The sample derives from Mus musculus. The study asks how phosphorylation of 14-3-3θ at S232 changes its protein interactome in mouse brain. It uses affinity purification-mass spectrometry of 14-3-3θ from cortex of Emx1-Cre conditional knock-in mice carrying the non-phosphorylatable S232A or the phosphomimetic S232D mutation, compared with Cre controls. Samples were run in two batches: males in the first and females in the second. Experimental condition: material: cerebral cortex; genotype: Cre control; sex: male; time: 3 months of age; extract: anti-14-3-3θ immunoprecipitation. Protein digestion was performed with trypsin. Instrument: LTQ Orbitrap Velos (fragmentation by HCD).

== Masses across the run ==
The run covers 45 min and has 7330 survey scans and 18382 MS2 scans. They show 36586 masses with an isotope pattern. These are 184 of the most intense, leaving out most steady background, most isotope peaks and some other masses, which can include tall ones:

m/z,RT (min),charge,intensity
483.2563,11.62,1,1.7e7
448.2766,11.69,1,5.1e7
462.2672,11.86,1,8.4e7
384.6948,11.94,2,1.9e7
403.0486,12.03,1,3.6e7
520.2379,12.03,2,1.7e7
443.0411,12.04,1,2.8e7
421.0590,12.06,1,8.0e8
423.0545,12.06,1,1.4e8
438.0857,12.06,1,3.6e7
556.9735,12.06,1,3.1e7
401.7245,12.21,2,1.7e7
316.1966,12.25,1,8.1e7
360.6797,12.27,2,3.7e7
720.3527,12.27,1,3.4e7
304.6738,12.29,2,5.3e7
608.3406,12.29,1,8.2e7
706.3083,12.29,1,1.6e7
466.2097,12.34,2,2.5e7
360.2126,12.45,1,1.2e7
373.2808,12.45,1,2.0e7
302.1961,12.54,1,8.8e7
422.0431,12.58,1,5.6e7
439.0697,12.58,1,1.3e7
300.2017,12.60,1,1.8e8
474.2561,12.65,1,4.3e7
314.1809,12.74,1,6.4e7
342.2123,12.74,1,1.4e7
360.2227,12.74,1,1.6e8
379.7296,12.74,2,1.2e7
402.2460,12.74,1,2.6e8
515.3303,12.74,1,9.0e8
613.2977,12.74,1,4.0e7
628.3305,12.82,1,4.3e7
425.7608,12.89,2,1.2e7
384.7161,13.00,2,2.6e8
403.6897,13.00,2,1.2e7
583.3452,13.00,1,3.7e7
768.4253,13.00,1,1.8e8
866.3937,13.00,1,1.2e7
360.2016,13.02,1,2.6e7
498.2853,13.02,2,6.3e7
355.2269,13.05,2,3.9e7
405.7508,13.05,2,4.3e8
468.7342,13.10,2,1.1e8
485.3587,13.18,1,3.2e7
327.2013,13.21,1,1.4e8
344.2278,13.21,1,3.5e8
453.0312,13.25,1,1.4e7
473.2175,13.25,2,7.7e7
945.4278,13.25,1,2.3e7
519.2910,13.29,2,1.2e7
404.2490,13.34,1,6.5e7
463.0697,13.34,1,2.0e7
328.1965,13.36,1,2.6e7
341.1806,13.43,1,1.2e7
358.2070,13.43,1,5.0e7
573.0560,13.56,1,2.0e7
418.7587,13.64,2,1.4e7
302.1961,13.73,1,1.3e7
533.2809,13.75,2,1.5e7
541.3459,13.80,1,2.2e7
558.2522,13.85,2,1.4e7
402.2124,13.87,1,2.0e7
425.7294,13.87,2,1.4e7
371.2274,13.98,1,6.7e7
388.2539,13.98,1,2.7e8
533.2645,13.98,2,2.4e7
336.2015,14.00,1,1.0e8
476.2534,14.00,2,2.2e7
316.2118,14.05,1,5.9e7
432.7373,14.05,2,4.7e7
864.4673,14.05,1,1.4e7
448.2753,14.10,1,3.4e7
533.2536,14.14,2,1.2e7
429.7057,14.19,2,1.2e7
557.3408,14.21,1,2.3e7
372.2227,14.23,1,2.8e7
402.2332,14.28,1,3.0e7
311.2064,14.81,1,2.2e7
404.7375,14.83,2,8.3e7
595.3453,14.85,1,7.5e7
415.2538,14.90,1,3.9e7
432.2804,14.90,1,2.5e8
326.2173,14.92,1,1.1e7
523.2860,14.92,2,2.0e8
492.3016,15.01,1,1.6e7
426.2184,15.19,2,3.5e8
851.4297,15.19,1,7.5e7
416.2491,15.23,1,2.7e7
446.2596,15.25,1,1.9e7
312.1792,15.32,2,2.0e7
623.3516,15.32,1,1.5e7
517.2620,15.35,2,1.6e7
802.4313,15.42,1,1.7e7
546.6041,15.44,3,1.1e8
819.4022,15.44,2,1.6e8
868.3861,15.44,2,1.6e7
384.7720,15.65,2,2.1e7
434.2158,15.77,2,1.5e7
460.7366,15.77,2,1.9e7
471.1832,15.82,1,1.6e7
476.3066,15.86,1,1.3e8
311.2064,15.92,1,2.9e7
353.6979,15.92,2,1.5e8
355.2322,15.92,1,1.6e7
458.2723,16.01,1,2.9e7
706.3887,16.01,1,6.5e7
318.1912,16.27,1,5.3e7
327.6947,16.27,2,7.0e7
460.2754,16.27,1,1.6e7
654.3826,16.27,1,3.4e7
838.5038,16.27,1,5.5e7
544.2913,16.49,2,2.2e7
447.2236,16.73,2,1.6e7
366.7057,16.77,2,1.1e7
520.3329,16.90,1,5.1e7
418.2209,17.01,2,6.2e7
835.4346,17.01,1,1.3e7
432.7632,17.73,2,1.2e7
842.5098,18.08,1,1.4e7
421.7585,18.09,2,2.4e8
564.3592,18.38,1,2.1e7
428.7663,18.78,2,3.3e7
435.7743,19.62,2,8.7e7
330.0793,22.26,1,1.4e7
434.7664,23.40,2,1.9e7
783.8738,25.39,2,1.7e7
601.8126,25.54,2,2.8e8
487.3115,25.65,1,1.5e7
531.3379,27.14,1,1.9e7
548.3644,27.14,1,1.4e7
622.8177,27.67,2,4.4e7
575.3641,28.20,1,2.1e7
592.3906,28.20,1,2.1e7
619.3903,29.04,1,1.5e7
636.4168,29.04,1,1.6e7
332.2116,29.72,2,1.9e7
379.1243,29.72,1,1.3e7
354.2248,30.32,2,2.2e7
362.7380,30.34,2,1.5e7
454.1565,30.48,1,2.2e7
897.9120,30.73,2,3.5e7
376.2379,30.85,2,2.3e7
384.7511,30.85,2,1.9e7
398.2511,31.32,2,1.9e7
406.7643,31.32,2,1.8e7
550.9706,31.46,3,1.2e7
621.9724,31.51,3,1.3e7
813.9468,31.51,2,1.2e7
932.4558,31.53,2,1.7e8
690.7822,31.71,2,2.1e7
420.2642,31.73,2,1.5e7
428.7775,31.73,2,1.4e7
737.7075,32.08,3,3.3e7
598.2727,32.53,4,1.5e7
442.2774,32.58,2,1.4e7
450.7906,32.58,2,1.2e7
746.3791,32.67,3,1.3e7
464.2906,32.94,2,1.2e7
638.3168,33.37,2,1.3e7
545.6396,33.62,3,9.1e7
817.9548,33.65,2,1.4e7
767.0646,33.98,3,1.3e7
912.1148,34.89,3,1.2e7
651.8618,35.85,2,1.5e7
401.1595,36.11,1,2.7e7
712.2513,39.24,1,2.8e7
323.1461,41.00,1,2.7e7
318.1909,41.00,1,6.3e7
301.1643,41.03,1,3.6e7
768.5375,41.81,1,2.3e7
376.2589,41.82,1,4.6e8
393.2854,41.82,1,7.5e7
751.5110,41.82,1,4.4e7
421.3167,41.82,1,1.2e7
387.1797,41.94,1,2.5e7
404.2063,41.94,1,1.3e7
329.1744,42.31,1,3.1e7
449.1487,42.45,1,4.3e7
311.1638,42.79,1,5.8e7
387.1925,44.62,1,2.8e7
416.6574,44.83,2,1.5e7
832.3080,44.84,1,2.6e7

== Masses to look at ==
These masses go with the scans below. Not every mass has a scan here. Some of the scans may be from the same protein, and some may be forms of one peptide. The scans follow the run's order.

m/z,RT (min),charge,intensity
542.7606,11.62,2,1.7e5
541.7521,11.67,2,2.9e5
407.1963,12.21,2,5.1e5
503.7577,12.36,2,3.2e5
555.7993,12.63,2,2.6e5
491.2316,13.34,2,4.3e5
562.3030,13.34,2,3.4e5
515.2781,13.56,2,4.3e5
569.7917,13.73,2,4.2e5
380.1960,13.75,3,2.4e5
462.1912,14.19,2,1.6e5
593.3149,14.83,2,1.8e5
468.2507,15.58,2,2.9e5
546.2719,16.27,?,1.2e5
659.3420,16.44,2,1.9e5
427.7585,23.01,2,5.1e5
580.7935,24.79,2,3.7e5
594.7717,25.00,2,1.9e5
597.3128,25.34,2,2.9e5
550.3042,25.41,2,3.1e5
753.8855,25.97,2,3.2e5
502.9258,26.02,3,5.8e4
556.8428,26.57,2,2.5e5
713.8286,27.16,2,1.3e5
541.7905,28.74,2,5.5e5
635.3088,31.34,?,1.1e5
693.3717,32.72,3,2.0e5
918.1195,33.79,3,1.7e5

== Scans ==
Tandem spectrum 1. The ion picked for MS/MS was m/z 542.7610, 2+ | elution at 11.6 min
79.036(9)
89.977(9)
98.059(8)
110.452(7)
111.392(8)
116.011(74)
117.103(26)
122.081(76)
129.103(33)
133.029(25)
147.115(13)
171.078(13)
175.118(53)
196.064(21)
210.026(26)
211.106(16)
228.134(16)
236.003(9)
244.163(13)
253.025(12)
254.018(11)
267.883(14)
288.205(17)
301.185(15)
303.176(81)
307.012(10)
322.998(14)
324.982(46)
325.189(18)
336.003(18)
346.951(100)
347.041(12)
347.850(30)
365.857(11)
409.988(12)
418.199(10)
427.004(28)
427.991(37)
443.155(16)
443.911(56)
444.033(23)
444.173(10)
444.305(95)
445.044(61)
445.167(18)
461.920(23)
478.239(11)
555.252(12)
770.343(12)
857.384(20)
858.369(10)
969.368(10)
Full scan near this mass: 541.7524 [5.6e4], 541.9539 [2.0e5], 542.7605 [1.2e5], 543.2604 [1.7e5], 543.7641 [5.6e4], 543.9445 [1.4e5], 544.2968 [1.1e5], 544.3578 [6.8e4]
Ions assigned:
mz,ion
303.18,y2
175.12,y1
857.38,y8
228.13,b2
211.11,b2-NH3
770.34,y7
555.25,y4
418.20,y3
Leading candidate: VQSSGAHDQR [high, 99%]
From: Regulator of G-protein signaling 14 (Rgs14, P97492)

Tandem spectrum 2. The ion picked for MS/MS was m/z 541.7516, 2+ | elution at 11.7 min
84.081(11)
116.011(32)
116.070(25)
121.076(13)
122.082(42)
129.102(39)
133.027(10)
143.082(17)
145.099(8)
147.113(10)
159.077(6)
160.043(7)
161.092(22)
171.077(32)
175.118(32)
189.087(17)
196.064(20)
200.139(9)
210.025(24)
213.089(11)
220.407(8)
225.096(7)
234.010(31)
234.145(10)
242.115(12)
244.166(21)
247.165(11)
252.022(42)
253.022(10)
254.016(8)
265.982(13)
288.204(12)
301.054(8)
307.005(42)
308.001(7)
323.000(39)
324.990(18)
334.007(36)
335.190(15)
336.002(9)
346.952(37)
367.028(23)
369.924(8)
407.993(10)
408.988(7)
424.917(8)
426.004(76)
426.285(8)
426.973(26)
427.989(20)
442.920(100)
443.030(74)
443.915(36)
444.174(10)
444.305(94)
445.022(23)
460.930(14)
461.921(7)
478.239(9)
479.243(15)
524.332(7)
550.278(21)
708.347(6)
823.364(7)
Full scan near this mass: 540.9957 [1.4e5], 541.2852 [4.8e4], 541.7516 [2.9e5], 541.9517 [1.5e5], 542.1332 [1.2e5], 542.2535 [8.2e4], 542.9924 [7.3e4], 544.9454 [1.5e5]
Ions assigned:
mz,ion
129.10,y1-H2O
171.08,b2-H2O
161.09,a2
550.28,y6
189.09,b2
479.24,y5
335.19,y3
242.12,b3-H2O
84.08,immonium K-NH3
444.17,b5-H2O
147.11,y1
234.15,y2
823.36,y9
708.35,y8
Leading candidate: STADSAAGSTSK [fairly high, 90%]
From: Girdin (Ccdc88a, Q5SNZ0)

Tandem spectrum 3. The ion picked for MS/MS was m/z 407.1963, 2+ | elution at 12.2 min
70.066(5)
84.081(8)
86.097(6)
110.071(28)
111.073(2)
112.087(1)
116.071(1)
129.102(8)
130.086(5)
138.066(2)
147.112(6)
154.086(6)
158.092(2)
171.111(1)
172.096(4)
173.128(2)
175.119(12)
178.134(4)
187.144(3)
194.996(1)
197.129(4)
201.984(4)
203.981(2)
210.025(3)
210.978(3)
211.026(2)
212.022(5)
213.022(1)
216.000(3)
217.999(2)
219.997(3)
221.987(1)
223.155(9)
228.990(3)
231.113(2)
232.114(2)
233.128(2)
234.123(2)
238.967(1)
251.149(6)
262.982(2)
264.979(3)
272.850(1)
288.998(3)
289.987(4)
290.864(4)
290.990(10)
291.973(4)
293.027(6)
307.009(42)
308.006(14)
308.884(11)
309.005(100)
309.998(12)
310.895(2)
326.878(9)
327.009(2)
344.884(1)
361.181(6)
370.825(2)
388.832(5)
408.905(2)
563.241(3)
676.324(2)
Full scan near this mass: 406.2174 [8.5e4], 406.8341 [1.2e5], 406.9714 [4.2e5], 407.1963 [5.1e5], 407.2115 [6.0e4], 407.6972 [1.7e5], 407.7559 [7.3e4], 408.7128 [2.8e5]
Ions assigned:
mz,ion
110.07,immonium H
175.12,y1
223.16,a2
361.18,y3
251.15,b2
86.10,immonium L/I
563.24,y5
111.07,immonium H isotope
158.09,y1-NH3
676.32,y6
112.09,immonium R-NH3
Leading candidate: HLSDADR [high, 99%]
From: Rho guanine nucleotide exchange factor TIAM2 (Tiam2, Q6ZPF3)

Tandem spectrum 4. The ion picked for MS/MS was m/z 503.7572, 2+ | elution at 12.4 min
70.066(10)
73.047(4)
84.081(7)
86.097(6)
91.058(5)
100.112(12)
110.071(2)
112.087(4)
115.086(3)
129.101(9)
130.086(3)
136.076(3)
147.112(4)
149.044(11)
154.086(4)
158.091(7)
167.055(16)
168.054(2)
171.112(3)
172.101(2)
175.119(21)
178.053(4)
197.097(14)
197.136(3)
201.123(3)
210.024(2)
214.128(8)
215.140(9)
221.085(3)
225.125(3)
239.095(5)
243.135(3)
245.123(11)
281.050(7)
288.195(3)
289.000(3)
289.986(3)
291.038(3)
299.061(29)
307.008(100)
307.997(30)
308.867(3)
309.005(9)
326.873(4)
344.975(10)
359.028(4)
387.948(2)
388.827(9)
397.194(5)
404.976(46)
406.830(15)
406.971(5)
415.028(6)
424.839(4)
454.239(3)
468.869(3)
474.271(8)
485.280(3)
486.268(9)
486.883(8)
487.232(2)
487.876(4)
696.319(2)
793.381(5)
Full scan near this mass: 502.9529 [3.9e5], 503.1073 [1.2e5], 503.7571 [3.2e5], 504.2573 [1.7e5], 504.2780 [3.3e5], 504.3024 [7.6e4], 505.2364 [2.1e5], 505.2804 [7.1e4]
Ions assigned:
mz,ion
175.12,y1
245.12,y2-NH3
70.07,immonium P
214.13,b2
158.09,y1-NH3
397.19,y7²⁺
793.38,y7
112.09,immonium R-NH3
136.08,immonium Y
Leading candidate: GRPPSSYSR [fairly high, 90%]
From: Liprin-alpha-3 (Ppfia3, P60469)

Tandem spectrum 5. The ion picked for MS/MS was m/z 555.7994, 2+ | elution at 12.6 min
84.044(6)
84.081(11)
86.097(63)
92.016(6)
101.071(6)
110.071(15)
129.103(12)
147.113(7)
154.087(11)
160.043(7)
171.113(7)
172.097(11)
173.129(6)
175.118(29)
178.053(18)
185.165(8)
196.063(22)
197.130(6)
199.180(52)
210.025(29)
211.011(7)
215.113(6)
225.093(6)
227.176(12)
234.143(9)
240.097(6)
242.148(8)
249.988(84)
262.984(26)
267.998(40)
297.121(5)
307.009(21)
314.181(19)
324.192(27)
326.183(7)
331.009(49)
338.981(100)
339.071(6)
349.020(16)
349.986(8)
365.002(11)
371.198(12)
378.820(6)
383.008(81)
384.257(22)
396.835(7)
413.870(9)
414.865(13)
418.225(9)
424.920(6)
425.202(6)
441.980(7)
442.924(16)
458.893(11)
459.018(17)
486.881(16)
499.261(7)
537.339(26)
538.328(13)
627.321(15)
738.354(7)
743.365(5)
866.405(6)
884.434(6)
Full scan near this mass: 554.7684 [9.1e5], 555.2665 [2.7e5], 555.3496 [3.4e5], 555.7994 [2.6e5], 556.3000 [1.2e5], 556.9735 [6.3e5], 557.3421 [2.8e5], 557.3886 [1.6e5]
Ions assigned:
mz,ion
86.10,immonium L/I
199.18,a2
110.07,immonium H
627.32,y7
227.18,b2
129.10,y1-H2O
371.20,y3
84.08,immonium K-NH3
234.14,y2
499.26,y5
738.35,y8-NH3
147.11,y1
101.07,immonium Q
84.04,immonium E-H2O
866.41,y9-H2O
884.43,y9
Leading candidate: LIEQGAGAHSK [high, 99%]
From: Hamartin (Tsc1, Q9EP53)

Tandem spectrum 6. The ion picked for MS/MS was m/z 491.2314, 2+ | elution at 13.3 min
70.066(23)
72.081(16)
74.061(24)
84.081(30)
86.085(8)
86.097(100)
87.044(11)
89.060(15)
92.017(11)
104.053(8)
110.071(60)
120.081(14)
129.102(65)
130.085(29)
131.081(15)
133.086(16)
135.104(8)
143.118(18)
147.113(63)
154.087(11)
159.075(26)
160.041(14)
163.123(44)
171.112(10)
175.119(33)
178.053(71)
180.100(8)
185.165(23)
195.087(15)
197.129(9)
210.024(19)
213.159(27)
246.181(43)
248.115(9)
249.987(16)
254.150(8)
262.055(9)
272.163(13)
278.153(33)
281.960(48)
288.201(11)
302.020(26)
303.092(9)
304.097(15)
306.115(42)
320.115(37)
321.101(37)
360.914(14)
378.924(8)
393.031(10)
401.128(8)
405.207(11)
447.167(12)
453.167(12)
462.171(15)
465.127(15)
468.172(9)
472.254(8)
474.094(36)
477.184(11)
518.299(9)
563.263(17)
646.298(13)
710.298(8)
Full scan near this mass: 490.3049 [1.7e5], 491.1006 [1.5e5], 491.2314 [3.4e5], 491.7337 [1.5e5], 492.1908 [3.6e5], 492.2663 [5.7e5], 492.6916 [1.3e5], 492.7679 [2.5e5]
Ions assigned:
mz,ion
86.10,immonium L/I
129.10,y1-H2O
147.11,y1
246.18,y2
84.08,immonium K-NH3
130.09,y1-NH3
159.08,b2
74.06,a1
563.26,y5
72.08,immonium V
131.08,a2
465.13,internal M[Oxidation]SDD
272.16,b3
646.30,y6-CH4SO
710.30,y6
254.15,b3-H2O
104.05,immonium M
Leading candidate: TGLM[Oxidation]SDDVK [high, 99%]
From: HECT-type E3 ubiquitin transferase (Herc1, E9PZP8)

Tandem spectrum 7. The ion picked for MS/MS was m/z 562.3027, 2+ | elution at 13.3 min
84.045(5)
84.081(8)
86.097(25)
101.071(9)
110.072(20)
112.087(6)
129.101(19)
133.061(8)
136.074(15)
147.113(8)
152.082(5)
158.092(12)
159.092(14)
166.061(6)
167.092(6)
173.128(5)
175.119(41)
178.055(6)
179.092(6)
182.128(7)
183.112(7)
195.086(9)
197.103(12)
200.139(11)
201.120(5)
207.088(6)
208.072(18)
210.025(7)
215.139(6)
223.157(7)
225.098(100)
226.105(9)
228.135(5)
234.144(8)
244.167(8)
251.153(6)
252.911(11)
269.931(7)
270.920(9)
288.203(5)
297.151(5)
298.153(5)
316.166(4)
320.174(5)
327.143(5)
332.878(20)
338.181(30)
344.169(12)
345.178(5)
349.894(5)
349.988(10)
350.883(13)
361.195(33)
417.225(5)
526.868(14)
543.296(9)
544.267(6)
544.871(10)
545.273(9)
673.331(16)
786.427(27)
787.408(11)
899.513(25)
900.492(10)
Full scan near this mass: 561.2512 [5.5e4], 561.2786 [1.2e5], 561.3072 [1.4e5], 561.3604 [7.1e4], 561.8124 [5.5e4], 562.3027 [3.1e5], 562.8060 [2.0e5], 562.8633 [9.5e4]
Ions assigned:
mz,ion
225.10,b2
175.12,y1
338.18,b3
786.43,y6
86.10,immonium L/I
899.51,y7
110.07,immonium H
673.33,y5
158.09,y1-NH3
197.10,a2
226.11,b2 isotope
101.07,immonium Q
545.27,y4
223.16,internal HL-CO
112.09,immonium R-NH3
207.09,b2-H2O
251.15,internal HL
320.17,b3-H2O
84.05,immonium Q-NH3
417.23,y3
345.18,b6-H2O²⁺
Leading candidate: SHLLQQNQR [high, 99%]
From: Hamartin (Tsc1, Q9EP53)

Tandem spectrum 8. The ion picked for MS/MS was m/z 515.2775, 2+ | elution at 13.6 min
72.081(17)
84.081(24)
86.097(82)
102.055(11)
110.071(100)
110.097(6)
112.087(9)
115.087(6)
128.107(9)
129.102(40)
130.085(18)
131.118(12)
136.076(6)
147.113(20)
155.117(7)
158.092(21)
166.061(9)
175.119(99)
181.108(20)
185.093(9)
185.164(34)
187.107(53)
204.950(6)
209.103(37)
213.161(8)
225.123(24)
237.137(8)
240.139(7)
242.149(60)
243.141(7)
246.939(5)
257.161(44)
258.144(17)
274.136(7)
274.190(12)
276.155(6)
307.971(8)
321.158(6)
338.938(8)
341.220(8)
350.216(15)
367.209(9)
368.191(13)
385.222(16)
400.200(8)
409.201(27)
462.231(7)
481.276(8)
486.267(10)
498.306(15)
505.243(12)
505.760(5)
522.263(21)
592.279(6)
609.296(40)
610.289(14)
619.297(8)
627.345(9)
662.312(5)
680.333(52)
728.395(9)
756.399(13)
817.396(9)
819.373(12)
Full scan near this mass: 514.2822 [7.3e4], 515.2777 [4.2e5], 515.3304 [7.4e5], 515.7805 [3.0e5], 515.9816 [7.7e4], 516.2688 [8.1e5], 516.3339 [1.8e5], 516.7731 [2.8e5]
Ions assigned:
mz,ion
110.07,immonium H
175.12,y1
86.10,immonium L/I
680.33,y6
609.30,y5
209.10,internal HA
185.16,a2
409.20,y7²⁺
522.26,y4
158.09,y1-NH3
181.11,internal HA-CO
72.08,immonium V
350.22,b3
610.29,y5 isotope
505.24,y4-NH3
817.40,y7
185.09,internal SP
112.09,immonium R-NH3
400.20,y7-H2O²⁺
237.14,internal VH
213.16,b2
592.28,y5-NH3
321.16,y2-NH3
136.08,immonium Y
662.31,y6-H2O
Leading candidate: LVHASPSYR [high, 99%]
From: HECT-type E3 ubiquitin transferase (Herc1, E9PZP8)

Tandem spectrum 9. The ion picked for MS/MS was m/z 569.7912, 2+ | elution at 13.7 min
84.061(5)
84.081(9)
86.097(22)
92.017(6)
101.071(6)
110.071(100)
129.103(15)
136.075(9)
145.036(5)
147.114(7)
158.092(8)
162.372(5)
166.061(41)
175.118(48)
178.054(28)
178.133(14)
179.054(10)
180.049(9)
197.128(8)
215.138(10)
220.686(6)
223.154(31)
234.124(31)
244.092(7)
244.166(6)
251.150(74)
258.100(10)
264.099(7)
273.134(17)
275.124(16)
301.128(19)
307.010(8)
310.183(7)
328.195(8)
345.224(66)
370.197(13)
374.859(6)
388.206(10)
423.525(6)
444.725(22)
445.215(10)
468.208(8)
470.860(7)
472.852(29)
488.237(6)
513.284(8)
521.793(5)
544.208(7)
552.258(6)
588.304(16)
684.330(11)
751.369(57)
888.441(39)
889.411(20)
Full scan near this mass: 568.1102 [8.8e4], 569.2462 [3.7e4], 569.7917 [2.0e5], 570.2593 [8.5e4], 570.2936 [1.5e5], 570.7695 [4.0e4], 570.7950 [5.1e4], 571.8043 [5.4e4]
Ions assigned:
mz,ion
110.07,immonium H
251.15,b2
345.22,y3
751.37,y6
175.12,y1
888.44,y7
223.15,a2
444.73,y7²⁺
86.10,immonium L/I
301.13,internal HY
273.13,internal HY-CO
588.30,y5
275.12,internal HH
370.20,b3-H2O
388.21,b3
136.08,immonium Y
328.20,y3-NH3
158.09,y1-NH3
244.09,internal QD
544.21,internal HYQD
101.07,immonium Q
Leading candidate: LHHYQDGIR [high, 99%]
From: HECT-type E3 ubiquitin transferase (Herc1, E9PZP8)

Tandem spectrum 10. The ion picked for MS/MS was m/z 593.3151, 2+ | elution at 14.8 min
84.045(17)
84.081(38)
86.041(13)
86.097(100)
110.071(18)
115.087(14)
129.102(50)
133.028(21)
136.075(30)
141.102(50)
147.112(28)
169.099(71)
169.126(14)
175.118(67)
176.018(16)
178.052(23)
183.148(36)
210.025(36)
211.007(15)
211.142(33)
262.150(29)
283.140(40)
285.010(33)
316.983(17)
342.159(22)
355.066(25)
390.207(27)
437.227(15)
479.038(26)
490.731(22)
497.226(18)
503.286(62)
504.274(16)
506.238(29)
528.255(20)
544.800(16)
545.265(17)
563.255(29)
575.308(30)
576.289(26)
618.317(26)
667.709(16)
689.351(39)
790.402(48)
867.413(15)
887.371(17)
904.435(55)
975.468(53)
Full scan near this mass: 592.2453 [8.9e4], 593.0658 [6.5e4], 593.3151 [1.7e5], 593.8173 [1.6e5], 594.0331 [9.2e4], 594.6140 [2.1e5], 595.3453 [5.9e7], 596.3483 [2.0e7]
Ions assigned:
mz,ion
86.10,immonium L/I
175.12,y1
503.29,y4
904.44,y8
975.47,y9
790.40,y7
283.14,internal PAN
689.35,y6
183.15,a2
211.14,b2
390.21,y3
618.32,y5
528.26,y10-NH3²⁺
84.05,immonium Q-NH3
Leading candidate: LPANTADISQR [high, 99%]
From: HECT-type E3 ubiquitin transferase (Herc1, E9PZP8)

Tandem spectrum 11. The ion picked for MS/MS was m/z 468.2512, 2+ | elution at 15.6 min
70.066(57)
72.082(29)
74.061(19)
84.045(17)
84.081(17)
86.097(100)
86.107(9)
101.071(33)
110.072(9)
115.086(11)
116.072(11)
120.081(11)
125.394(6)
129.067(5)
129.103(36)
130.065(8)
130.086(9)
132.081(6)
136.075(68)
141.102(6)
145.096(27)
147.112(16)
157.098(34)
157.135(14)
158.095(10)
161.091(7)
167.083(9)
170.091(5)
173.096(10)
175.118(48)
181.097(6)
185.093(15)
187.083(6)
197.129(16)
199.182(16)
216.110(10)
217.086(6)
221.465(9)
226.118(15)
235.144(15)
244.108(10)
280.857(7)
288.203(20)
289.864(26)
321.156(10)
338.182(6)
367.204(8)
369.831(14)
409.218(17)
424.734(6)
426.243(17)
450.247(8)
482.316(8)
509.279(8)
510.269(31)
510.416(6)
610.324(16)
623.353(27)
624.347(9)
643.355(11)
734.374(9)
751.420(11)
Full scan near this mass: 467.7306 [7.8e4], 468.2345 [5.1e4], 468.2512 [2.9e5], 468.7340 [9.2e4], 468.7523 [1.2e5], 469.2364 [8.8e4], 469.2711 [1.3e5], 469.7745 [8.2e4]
Ions assigned:
mz,ion
86.10,immonium L/I
136.08,immonium Y
70.07,immonium P
175.12,y1
157.10,a2
101.07,immonium Q
510.27,y4
145.10,internal TA-CO
623.35,y5
74.06,immonium T
409.22,y3
84.05,immonium Q-NH3
426.24,b4
226.12,internal PQ
185.09,b2
751.42,y6
173.10,internal TA
158.10,y1-NH3
321.16,y2-NH3
624.35,y5 isotope
167.08,b2-H2O
734.37,y6-NH3
367.20,y6-H2O²⁺
509.28,b5-H2O
338.18,y2
424.73,y7²⁺
Leading candidate: SPQLTAYR [high, 99%]
From: Protein TANC2 (Tanc2, A2A690)

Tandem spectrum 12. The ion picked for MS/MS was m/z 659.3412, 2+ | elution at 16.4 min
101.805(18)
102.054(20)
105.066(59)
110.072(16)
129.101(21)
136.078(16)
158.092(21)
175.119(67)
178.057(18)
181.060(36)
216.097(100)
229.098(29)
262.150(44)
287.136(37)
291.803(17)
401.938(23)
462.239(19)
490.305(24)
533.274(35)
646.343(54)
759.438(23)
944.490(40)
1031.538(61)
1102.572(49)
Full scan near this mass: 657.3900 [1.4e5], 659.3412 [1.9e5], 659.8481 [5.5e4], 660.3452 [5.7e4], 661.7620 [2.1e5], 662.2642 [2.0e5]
Ions assigned:
mz,ion
216.10,b2
175.12,y1
1031.54,y10
646.34,y6
1102.57,y11
262.15,y2
944.49,y9
287.14,b3
533.27,y5
759.44,y7
158.09,y1-NH3
102.05,immonium E
462.24,y4
Leading candidate: SQASGQLLAAESR [high, 99%]
From: Hamartin (Tsc1, Q9EP53)

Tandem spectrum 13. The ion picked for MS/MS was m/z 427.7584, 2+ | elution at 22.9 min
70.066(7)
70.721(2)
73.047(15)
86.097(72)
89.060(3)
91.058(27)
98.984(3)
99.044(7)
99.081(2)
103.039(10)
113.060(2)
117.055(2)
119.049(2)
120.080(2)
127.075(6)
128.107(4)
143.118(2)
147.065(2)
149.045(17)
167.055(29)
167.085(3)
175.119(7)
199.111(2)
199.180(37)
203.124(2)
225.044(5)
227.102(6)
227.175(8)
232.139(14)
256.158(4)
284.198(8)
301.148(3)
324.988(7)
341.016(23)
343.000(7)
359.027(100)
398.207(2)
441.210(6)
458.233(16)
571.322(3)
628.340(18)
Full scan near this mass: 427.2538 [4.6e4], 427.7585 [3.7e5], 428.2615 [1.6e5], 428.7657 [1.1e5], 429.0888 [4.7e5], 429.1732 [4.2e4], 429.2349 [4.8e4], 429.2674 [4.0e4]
Ions assigned:
mz,ion
86.10,immonium L/I
199.18,a2
628.34,y6
458.23,y4
232.14,y2
284.20,b3
227.18,b2
70.07,immonium P
175.12,y1
441.21,y4-NH3
571.32,y5
Leading candidate: LIGLPEGR [high, 99%]
From: HECT-type E3 ubiquitin transferase (Herc1, E9PZP8)

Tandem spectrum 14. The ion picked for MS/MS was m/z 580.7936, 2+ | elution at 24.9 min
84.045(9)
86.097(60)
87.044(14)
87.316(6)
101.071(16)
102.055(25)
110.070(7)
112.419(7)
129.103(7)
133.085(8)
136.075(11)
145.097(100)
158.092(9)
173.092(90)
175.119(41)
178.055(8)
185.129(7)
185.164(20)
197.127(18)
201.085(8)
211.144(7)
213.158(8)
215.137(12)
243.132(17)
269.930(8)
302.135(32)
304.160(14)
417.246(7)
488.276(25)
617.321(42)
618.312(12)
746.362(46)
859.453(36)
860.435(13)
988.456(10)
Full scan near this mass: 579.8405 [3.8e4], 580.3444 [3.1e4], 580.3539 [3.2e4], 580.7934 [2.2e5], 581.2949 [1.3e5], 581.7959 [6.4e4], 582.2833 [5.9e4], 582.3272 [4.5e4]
Ions assigned:
mz,ion
145.10,a2
173.09,b2
86.10,immonium L/I
746.36,y6
617.32,y5
175.12,y1
859.45,y7
302.14,b3
488.28,y4
102.06,immonium E
243.13,internal EL
304.16,y2
215.14,internal EL-CO
84.05,immonium E-H2O
158.09,y1-NH3
201.09,internal AE
417.25,y3
185.13,internal AL
Leading candidate: TAELEEALER [high, 99%]
From: Liprin-alpha-3 (Ppfia3, P60469)

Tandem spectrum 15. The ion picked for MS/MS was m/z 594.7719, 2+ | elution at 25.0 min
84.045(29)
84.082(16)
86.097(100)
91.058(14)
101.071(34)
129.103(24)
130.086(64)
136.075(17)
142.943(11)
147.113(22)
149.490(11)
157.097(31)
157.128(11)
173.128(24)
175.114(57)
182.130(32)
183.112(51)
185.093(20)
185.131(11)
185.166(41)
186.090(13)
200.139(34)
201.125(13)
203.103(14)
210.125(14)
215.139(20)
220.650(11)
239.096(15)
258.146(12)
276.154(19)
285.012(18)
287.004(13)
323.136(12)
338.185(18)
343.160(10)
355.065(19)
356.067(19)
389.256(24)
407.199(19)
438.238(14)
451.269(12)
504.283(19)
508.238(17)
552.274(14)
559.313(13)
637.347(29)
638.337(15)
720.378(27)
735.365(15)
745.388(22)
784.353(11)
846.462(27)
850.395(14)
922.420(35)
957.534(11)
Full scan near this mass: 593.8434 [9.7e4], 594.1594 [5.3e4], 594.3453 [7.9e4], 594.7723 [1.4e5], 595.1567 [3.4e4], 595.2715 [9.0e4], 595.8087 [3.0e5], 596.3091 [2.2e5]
Ions assigned:
mz,ion
86.10,immonium L/I
175.11,y1
637.35,y4
720.38,y5-CH4SO
185.09,b2-H2O
338.19,y2
136.08,immonium Y
203.10,b2
451.27,y3
Leading candidate: TTSDM[Oxidation]WLYR [high, 99%]
From: HECT-type E3 ubiquitin transferase (Herc1, E9PZP8)

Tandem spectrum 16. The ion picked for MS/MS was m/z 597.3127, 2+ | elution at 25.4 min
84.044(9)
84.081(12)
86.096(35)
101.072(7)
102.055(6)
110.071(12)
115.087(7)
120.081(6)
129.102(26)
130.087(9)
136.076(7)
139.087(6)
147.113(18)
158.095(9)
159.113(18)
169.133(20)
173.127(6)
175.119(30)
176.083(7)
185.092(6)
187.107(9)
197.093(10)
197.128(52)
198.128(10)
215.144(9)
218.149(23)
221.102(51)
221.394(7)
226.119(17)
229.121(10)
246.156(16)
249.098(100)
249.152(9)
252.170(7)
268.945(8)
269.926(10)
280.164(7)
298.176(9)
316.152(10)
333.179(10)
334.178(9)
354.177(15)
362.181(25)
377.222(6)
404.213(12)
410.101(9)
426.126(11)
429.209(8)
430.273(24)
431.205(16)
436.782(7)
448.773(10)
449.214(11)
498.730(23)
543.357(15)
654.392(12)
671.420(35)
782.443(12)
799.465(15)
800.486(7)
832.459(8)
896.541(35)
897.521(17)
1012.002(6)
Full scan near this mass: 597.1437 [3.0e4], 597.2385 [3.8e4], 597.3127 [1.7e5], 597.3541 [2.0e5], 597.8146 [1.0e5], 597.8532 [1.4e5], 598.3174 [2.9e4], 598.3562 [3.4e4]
Ions assigned:
mz,ion
249.10,b2
221.10,a2
86.10,immonium L/I
129.10,y1-H2O
362.18,b3
218.15,y2
147.11,y1
431.21,b4-H2O
110.07,immonium H
84.08,immonium K-NH3
404.21,y4
449.21,b4
333.18,y3
316.15,y3-NH3
130.09,y1-NH3
84.04,a1
101.07,immonium Q
102.06,immonium E
Leading candidate: [Gln->pyro-Glu]-QHLSVELADAK [high, 99%]
From: Girdin (Ccdc88a, Q5SNZ0)

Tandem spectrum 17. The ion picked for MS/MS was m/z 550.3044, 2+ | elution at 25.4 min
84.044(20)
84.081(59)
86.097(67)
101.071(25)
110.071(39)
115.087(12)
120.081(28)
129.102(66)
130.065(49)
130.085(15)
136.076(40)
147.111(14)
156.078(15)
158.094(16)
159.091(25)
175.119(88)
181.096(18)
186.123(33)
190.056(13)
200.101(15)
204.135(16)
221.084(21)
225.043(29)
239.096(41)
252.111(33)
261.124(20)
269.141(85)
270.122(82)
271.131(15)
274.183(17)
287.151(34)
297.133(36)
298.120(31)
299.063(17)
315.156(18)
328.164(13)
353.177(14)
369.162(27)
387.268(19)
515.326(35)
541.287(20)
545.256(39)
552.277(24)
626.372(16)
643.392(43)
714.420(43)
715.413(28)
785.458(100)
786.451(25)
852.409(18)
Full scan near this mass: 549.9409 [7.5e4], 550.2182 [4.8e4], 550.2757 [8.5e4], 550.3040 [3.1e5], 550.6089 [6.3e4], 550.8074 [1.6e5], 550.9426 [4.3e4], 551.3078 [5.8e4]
Ions assigned:
mz,ion
785.46,y7
175.12,y1
86.10,immonium L/I
643.39,y5
714.42,y6
297.13,b2-H2O
515.33,y4
287.15,a2
298.12,b2-NH3
715.41,y6 isotope
369.16,b3-NH3
159.09,immonium W
786.45,y7 isotope
101.07,a1
541.29,precursor-H2O²⁺
84.04,immonium Q-NH3
387.27,y3
274.18,y2
626.37,y5-NH3
158.09,y1-NH3
200.10,internal AQ
328.16,internal AQQ
Leading candidate: QWAAQQLVR [high, 99%]
From: HECT-type E3 ubiquitin transferase (Herc1, E9PZP8)

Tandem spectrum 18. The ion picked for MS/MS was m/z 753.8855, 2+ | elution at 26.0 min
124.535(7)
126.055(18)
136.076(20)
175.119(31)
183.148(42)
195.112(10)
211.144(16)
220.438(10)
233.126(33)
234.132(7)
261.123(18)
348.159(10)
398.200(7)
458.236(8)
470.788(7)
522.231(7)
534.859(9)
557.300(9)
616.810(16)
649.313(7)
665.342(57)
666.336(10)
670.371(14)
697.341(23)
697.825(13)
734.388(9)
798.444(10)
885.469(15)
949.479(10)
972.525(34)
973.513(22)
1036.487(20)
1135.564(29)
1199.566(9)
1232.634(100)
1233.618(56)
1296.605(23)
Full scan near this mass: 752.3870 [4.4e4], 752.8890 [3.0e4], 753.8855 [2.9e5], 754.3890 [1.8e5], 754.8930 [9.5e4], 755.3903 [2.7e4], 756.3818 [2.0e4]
Ions assigned:
mz,ion
1232.63,y11-CH4SO
665.34,y12-CH4SO²⁺
1233.62,y11-CH4SO isotope
183.15,a2
175.12,y1
1135.56,y10-CH4SO
1296.61,y11
697.34,y12²⁺
136.08,immonium Y
1036.49,y9
211.14,b2
885.47,y8-CH4SO
949.48,y8
348.16,internal PYS
798.44,y7-CH4SO
734.39,y6
1199.57,y10
557.30,y5-CH4SO
458.24,y4-CH4SO
522.23,y4
Leading candidate: LPPYSSQLVM[Oxidation]AER [high, 99%]
From: HECT-type E3 ubiquitin transferase (Herc1, E9PZP8)

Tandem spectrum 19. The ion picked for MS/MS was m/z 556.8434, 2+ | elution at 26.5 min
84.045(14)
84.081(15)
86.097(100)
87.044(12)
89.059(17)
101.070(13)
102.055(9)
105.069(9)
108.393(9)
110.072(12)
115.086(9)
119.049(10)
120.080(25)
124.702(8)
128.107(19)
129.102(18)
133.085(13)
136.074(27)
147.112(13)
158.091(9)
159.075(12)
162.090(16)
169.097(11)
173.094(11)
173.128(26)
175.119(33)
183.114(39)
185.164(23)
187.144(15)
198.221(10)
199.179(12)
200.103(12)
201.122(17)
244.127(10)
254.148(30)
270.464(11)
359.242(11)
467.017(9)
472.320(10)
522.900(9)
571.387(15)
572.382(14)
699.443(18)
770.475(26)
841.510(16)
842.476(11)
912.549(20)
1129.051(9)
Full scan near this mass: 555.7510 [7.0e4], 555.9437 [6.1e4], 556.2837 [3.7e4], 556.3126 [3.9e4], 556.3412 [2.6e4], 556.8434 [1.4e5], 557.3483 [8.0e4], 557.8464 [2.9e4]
Ions assigned:
mz,ion
86.10,immonium L/I
183.11,b2-H2O
175.12,y1
254.15,b3-H2O
173.13,a2
770.48,y7
912.55,y9
699.44,y6
201.12,b2
841.51,y8
571.39,y5
84.05,immonium Q-NH3
101.07,immonium Q
200.10,internal AQ
359.24,y3
472.32,y4
244.13,internal TAA
158.09,y1-NH3
Leading candidate: VTAAAQVLLAR [high, 99%]
From: HECT-type E3 ubiquitin transferase (Herc1, E9PZP8)

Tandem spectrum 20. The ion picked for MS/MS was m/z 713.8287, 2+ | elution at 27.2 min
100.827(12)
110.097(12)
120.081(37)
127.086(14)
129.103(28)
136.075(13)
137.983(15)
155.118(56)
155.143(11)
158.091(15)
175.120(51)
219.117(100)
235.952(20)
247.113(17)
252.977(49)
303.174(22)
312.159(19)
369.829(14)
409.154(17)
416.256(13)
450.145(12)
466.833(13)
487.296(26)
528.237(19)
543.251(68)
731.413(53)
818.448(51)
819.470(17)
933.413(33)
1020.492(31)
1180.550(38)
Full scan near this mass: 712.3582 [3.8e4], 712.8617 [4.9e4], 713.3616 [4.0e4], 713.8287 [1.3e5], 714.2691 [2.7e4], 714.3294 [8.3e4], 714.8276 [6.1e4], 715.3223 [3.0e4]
Ions assigned:
mz,ion
219.12,a2
731.41,y7
175.12,y1
818.45,y8
1180.55,y11
120.08,immonium F
1020.49,y10
487.30,y5
247.11,b2
158.09,y1-NH3
416.26,y4
Leading candidate: M[Oxidation]VC[Carbamidomethyl]SDSPFAGALR [low, 50%] or M[Oxidation]VC[Carbamidomethyl]SDSPFAGAIR [low, 50%]
From: HECT-type E3 ubiquitin transferase (Herc1, E9PZP8)

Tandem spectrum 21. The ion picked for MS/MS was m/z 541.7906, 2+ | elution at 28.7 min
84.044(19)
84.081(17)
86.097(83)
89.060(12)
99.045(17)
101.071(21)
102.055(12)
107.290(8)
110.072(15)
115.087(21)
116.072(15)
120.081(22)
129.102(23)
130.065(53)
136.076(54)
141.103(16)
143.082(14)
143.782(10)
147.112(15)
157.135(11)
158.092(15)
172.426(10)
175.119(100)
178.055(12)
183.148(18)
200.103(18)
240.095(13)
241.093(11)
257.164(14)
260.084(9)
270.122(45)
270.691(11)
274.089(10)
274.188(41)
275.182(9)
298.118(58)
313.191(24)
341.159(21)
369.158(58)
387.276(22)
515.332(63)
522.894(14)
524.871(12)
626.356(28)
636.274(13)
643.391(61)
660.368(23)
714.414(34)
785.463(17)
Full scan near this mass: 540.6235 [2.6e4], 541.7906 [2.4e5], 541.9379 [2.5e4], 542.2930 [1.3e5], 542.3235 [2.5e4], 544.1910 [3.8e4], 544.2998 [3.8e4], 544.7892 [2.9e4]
Compared with scan 17, the neutral mass is about 17.03 Da lighter. The peaks in common include that scan's y1, y2, y3, y4, y5, y6 and y7.
Ions assigned:
mz,ion
175.12,y1
86.10,immonium L/I
515.33,y4
643.39,y5
298.12,b2
369.16,b3
270.12,a2
274.19,y2
714.41,y6
626.36,y5-NH3
387.28,y3
115.09,internal AA-CO
341.16,a3
101.07,immonium Q
84.04,a1
200.10,internal AQ
785.46,y7
158.09,y1-NH3
143.08,internal AA
257.16,y2-NH3
Leading candidate: [Gln->pyro-Glu]-QWAAQQLVR [high, 99%]
From: HECT-type E3 ubiquitin transferase (Herc1, E9PZP8)

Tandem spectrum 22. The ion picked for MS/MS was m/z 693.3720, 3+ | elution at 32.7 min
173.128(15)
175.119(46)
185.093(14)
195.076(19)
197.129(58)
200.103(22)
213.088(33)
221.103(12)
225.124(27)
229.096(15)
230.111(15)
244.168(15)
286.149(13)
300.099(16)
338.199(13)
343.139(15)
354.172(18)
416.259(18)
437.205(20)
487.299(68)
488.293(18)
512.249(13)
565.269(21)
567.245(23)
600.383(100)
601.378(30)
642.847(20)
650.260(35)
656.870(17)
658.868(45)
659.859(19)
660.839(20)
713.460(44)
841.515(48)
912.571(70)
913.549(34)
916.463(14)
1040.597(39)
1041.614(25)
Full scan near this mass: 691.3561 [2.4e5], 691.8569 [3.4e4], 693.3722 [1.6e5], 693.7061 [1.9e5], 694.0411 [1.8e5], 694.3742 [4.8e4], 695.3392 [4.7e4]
Ions assigned:
mz,ion
600.38,y5
912.57,y8
487.30,y4
197.13,a2
841.52,y7
175.12,y1
713.46,y6
1040.60,y9
601.38,y5 isotope
225.12,b2
1041.61,y9 isotope
200.10,internal QA
565.27,b5-H2O
437.21,b4-H2O
416.26,y3
354.17,b3
229.10,internal NN
343.14,internal NNN
230.11,internal TQ
286.15,y2-NH3
Leading candidate: [Gln->pyro-Glu]-QLETQNNNLQAQILALQR [high, 99%]
From: Girdin (Ccdc88a, Q5SNZ0)

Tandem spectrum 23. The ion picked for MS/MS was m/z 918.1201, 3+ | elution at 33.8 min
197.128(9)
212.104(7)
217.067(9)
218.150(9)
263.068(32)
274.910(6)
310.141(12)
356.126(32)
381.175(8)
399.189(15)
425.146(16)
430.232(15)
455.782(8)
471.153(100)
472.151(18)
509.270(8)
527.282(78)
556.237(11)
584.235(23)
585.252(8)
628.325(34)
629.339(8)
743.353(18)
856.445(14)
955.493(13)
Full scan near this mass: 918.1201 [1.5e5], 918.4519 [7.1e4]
Ions assigned:
mz,ion
527.28,y5
628.33,y6
743.35,y7
430.23,y4
856.45,y8
955.49,y9
310.14,internal PPD
218.15,y2
585.25,b5
509.27,y5-H2O
381.18,internal PPDA
Leading candidate: QPMDLENPVSSVASQTLVLDTPPDAK [fairly high, 90%]
From: Regulator of G-protein signaling 14 (Rgs14, P97492)

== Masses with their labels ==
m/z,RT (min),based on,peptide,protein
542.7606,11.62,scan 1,VQSSGAHDQR,Rgs14
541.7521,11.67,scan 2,STADSAAGSTSK,Ccdc88a
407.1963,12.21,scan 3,HLSDADR,Tiam2
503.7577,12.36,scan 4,GRPPSSYSR,Ppfia3
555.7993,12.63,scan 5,LIEQGAGAHSK,Tsc1
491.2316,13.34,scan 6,TGLM[Oxidation]SDDVK,Herc1
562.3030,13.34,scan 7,SHLLQQNQR,Tsc1
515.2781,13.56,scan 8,LVHASPSYR,Herc1
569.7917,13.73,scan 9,LHHYQDGIR,Herc1
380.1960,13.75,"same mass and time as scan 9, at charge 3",LHHYQDGIR,Herc1
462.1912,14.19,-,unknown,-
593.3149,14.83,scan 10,LPANTADISQR,Herc1
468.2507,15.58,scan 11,SPQLTAYR,Tanc2
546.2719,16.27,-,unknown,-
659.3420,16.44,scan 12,SQASGQLLAAESR,Tsc1
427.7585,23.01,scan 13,LIGLPEGR,Herc1
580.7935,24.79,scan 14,TAELEEALER,Ppfia3
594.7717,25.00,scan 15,TTSDM[Oxidation]WLYR,Herc1
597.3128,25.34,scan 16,[Gln->pyro-Glu]-QHLSVELADAK,Ccdc88a
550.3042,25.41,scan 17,QWAAQQLVR,Herc1
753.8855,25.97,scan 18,LPPYSSQLVM[Oxidation]AER,Herc1
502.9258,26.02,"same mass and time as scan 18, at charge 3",LPPYSSQLVM[Oxidation]AER,Herc1
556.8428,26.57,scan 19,VTAAAQVLLAR,Herc1
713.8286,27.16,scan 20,M[Oxidation]VC[Carbamidomethyl]SDSPFAGALR (I or L uncertain),Herc1
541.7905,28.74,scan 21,[Gln->pyro-Glu]-QWAAQQLVR,Herc1
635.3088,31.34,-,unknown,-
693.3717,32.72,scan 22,[Gln->pyro-Glu]-QLETQNNNLQAQILALQR,Ccdc88a
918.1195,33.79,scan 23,QPMDLENPVSSVASQTLVLDTPPDAK,Rgs14

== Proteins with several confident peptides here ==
- Scans 1 and 23: 2 peptides of Regulator of G-protein signaling 14 (Rgs14, P97492). These scans cover residues 425-450 and 510-519 of its 547 residues.
- Scans 2, 16 and 22: 3 peptides of Girdin (Ccdc88a, Q5SNZ0). These scans cover residues 247-257, 481-492 and 1071-1088 of its 1873 residues.
- Scans 4 and 14: 2 peptides of Liprin-alpha-3 (Ppfia3, P60469). These scans cover residues 235-244 and 499-507 of its 1194 residues.
- Scans 5, 7 and 12: 3 peptides of Hamartin (Tsc1, Q9EP53). These scans cover residues 649-659, 890-898 and 932-944 of its 1161 residues.
- Scans 6, 8, 9, 10, 13, 15, 17, 18, 19, 20 and 21: 10 peptides of HECT-type E3 ubiquitin transferase (Herc1, E9PZP8). These scans cover residues 92-104, 1498-1506, 1703-1711, 2102-2110, 2440-2448, 3175-3185, 3383-3391, 4266-4273, 4780-4790 and 4815-4827 of its 4859 residues.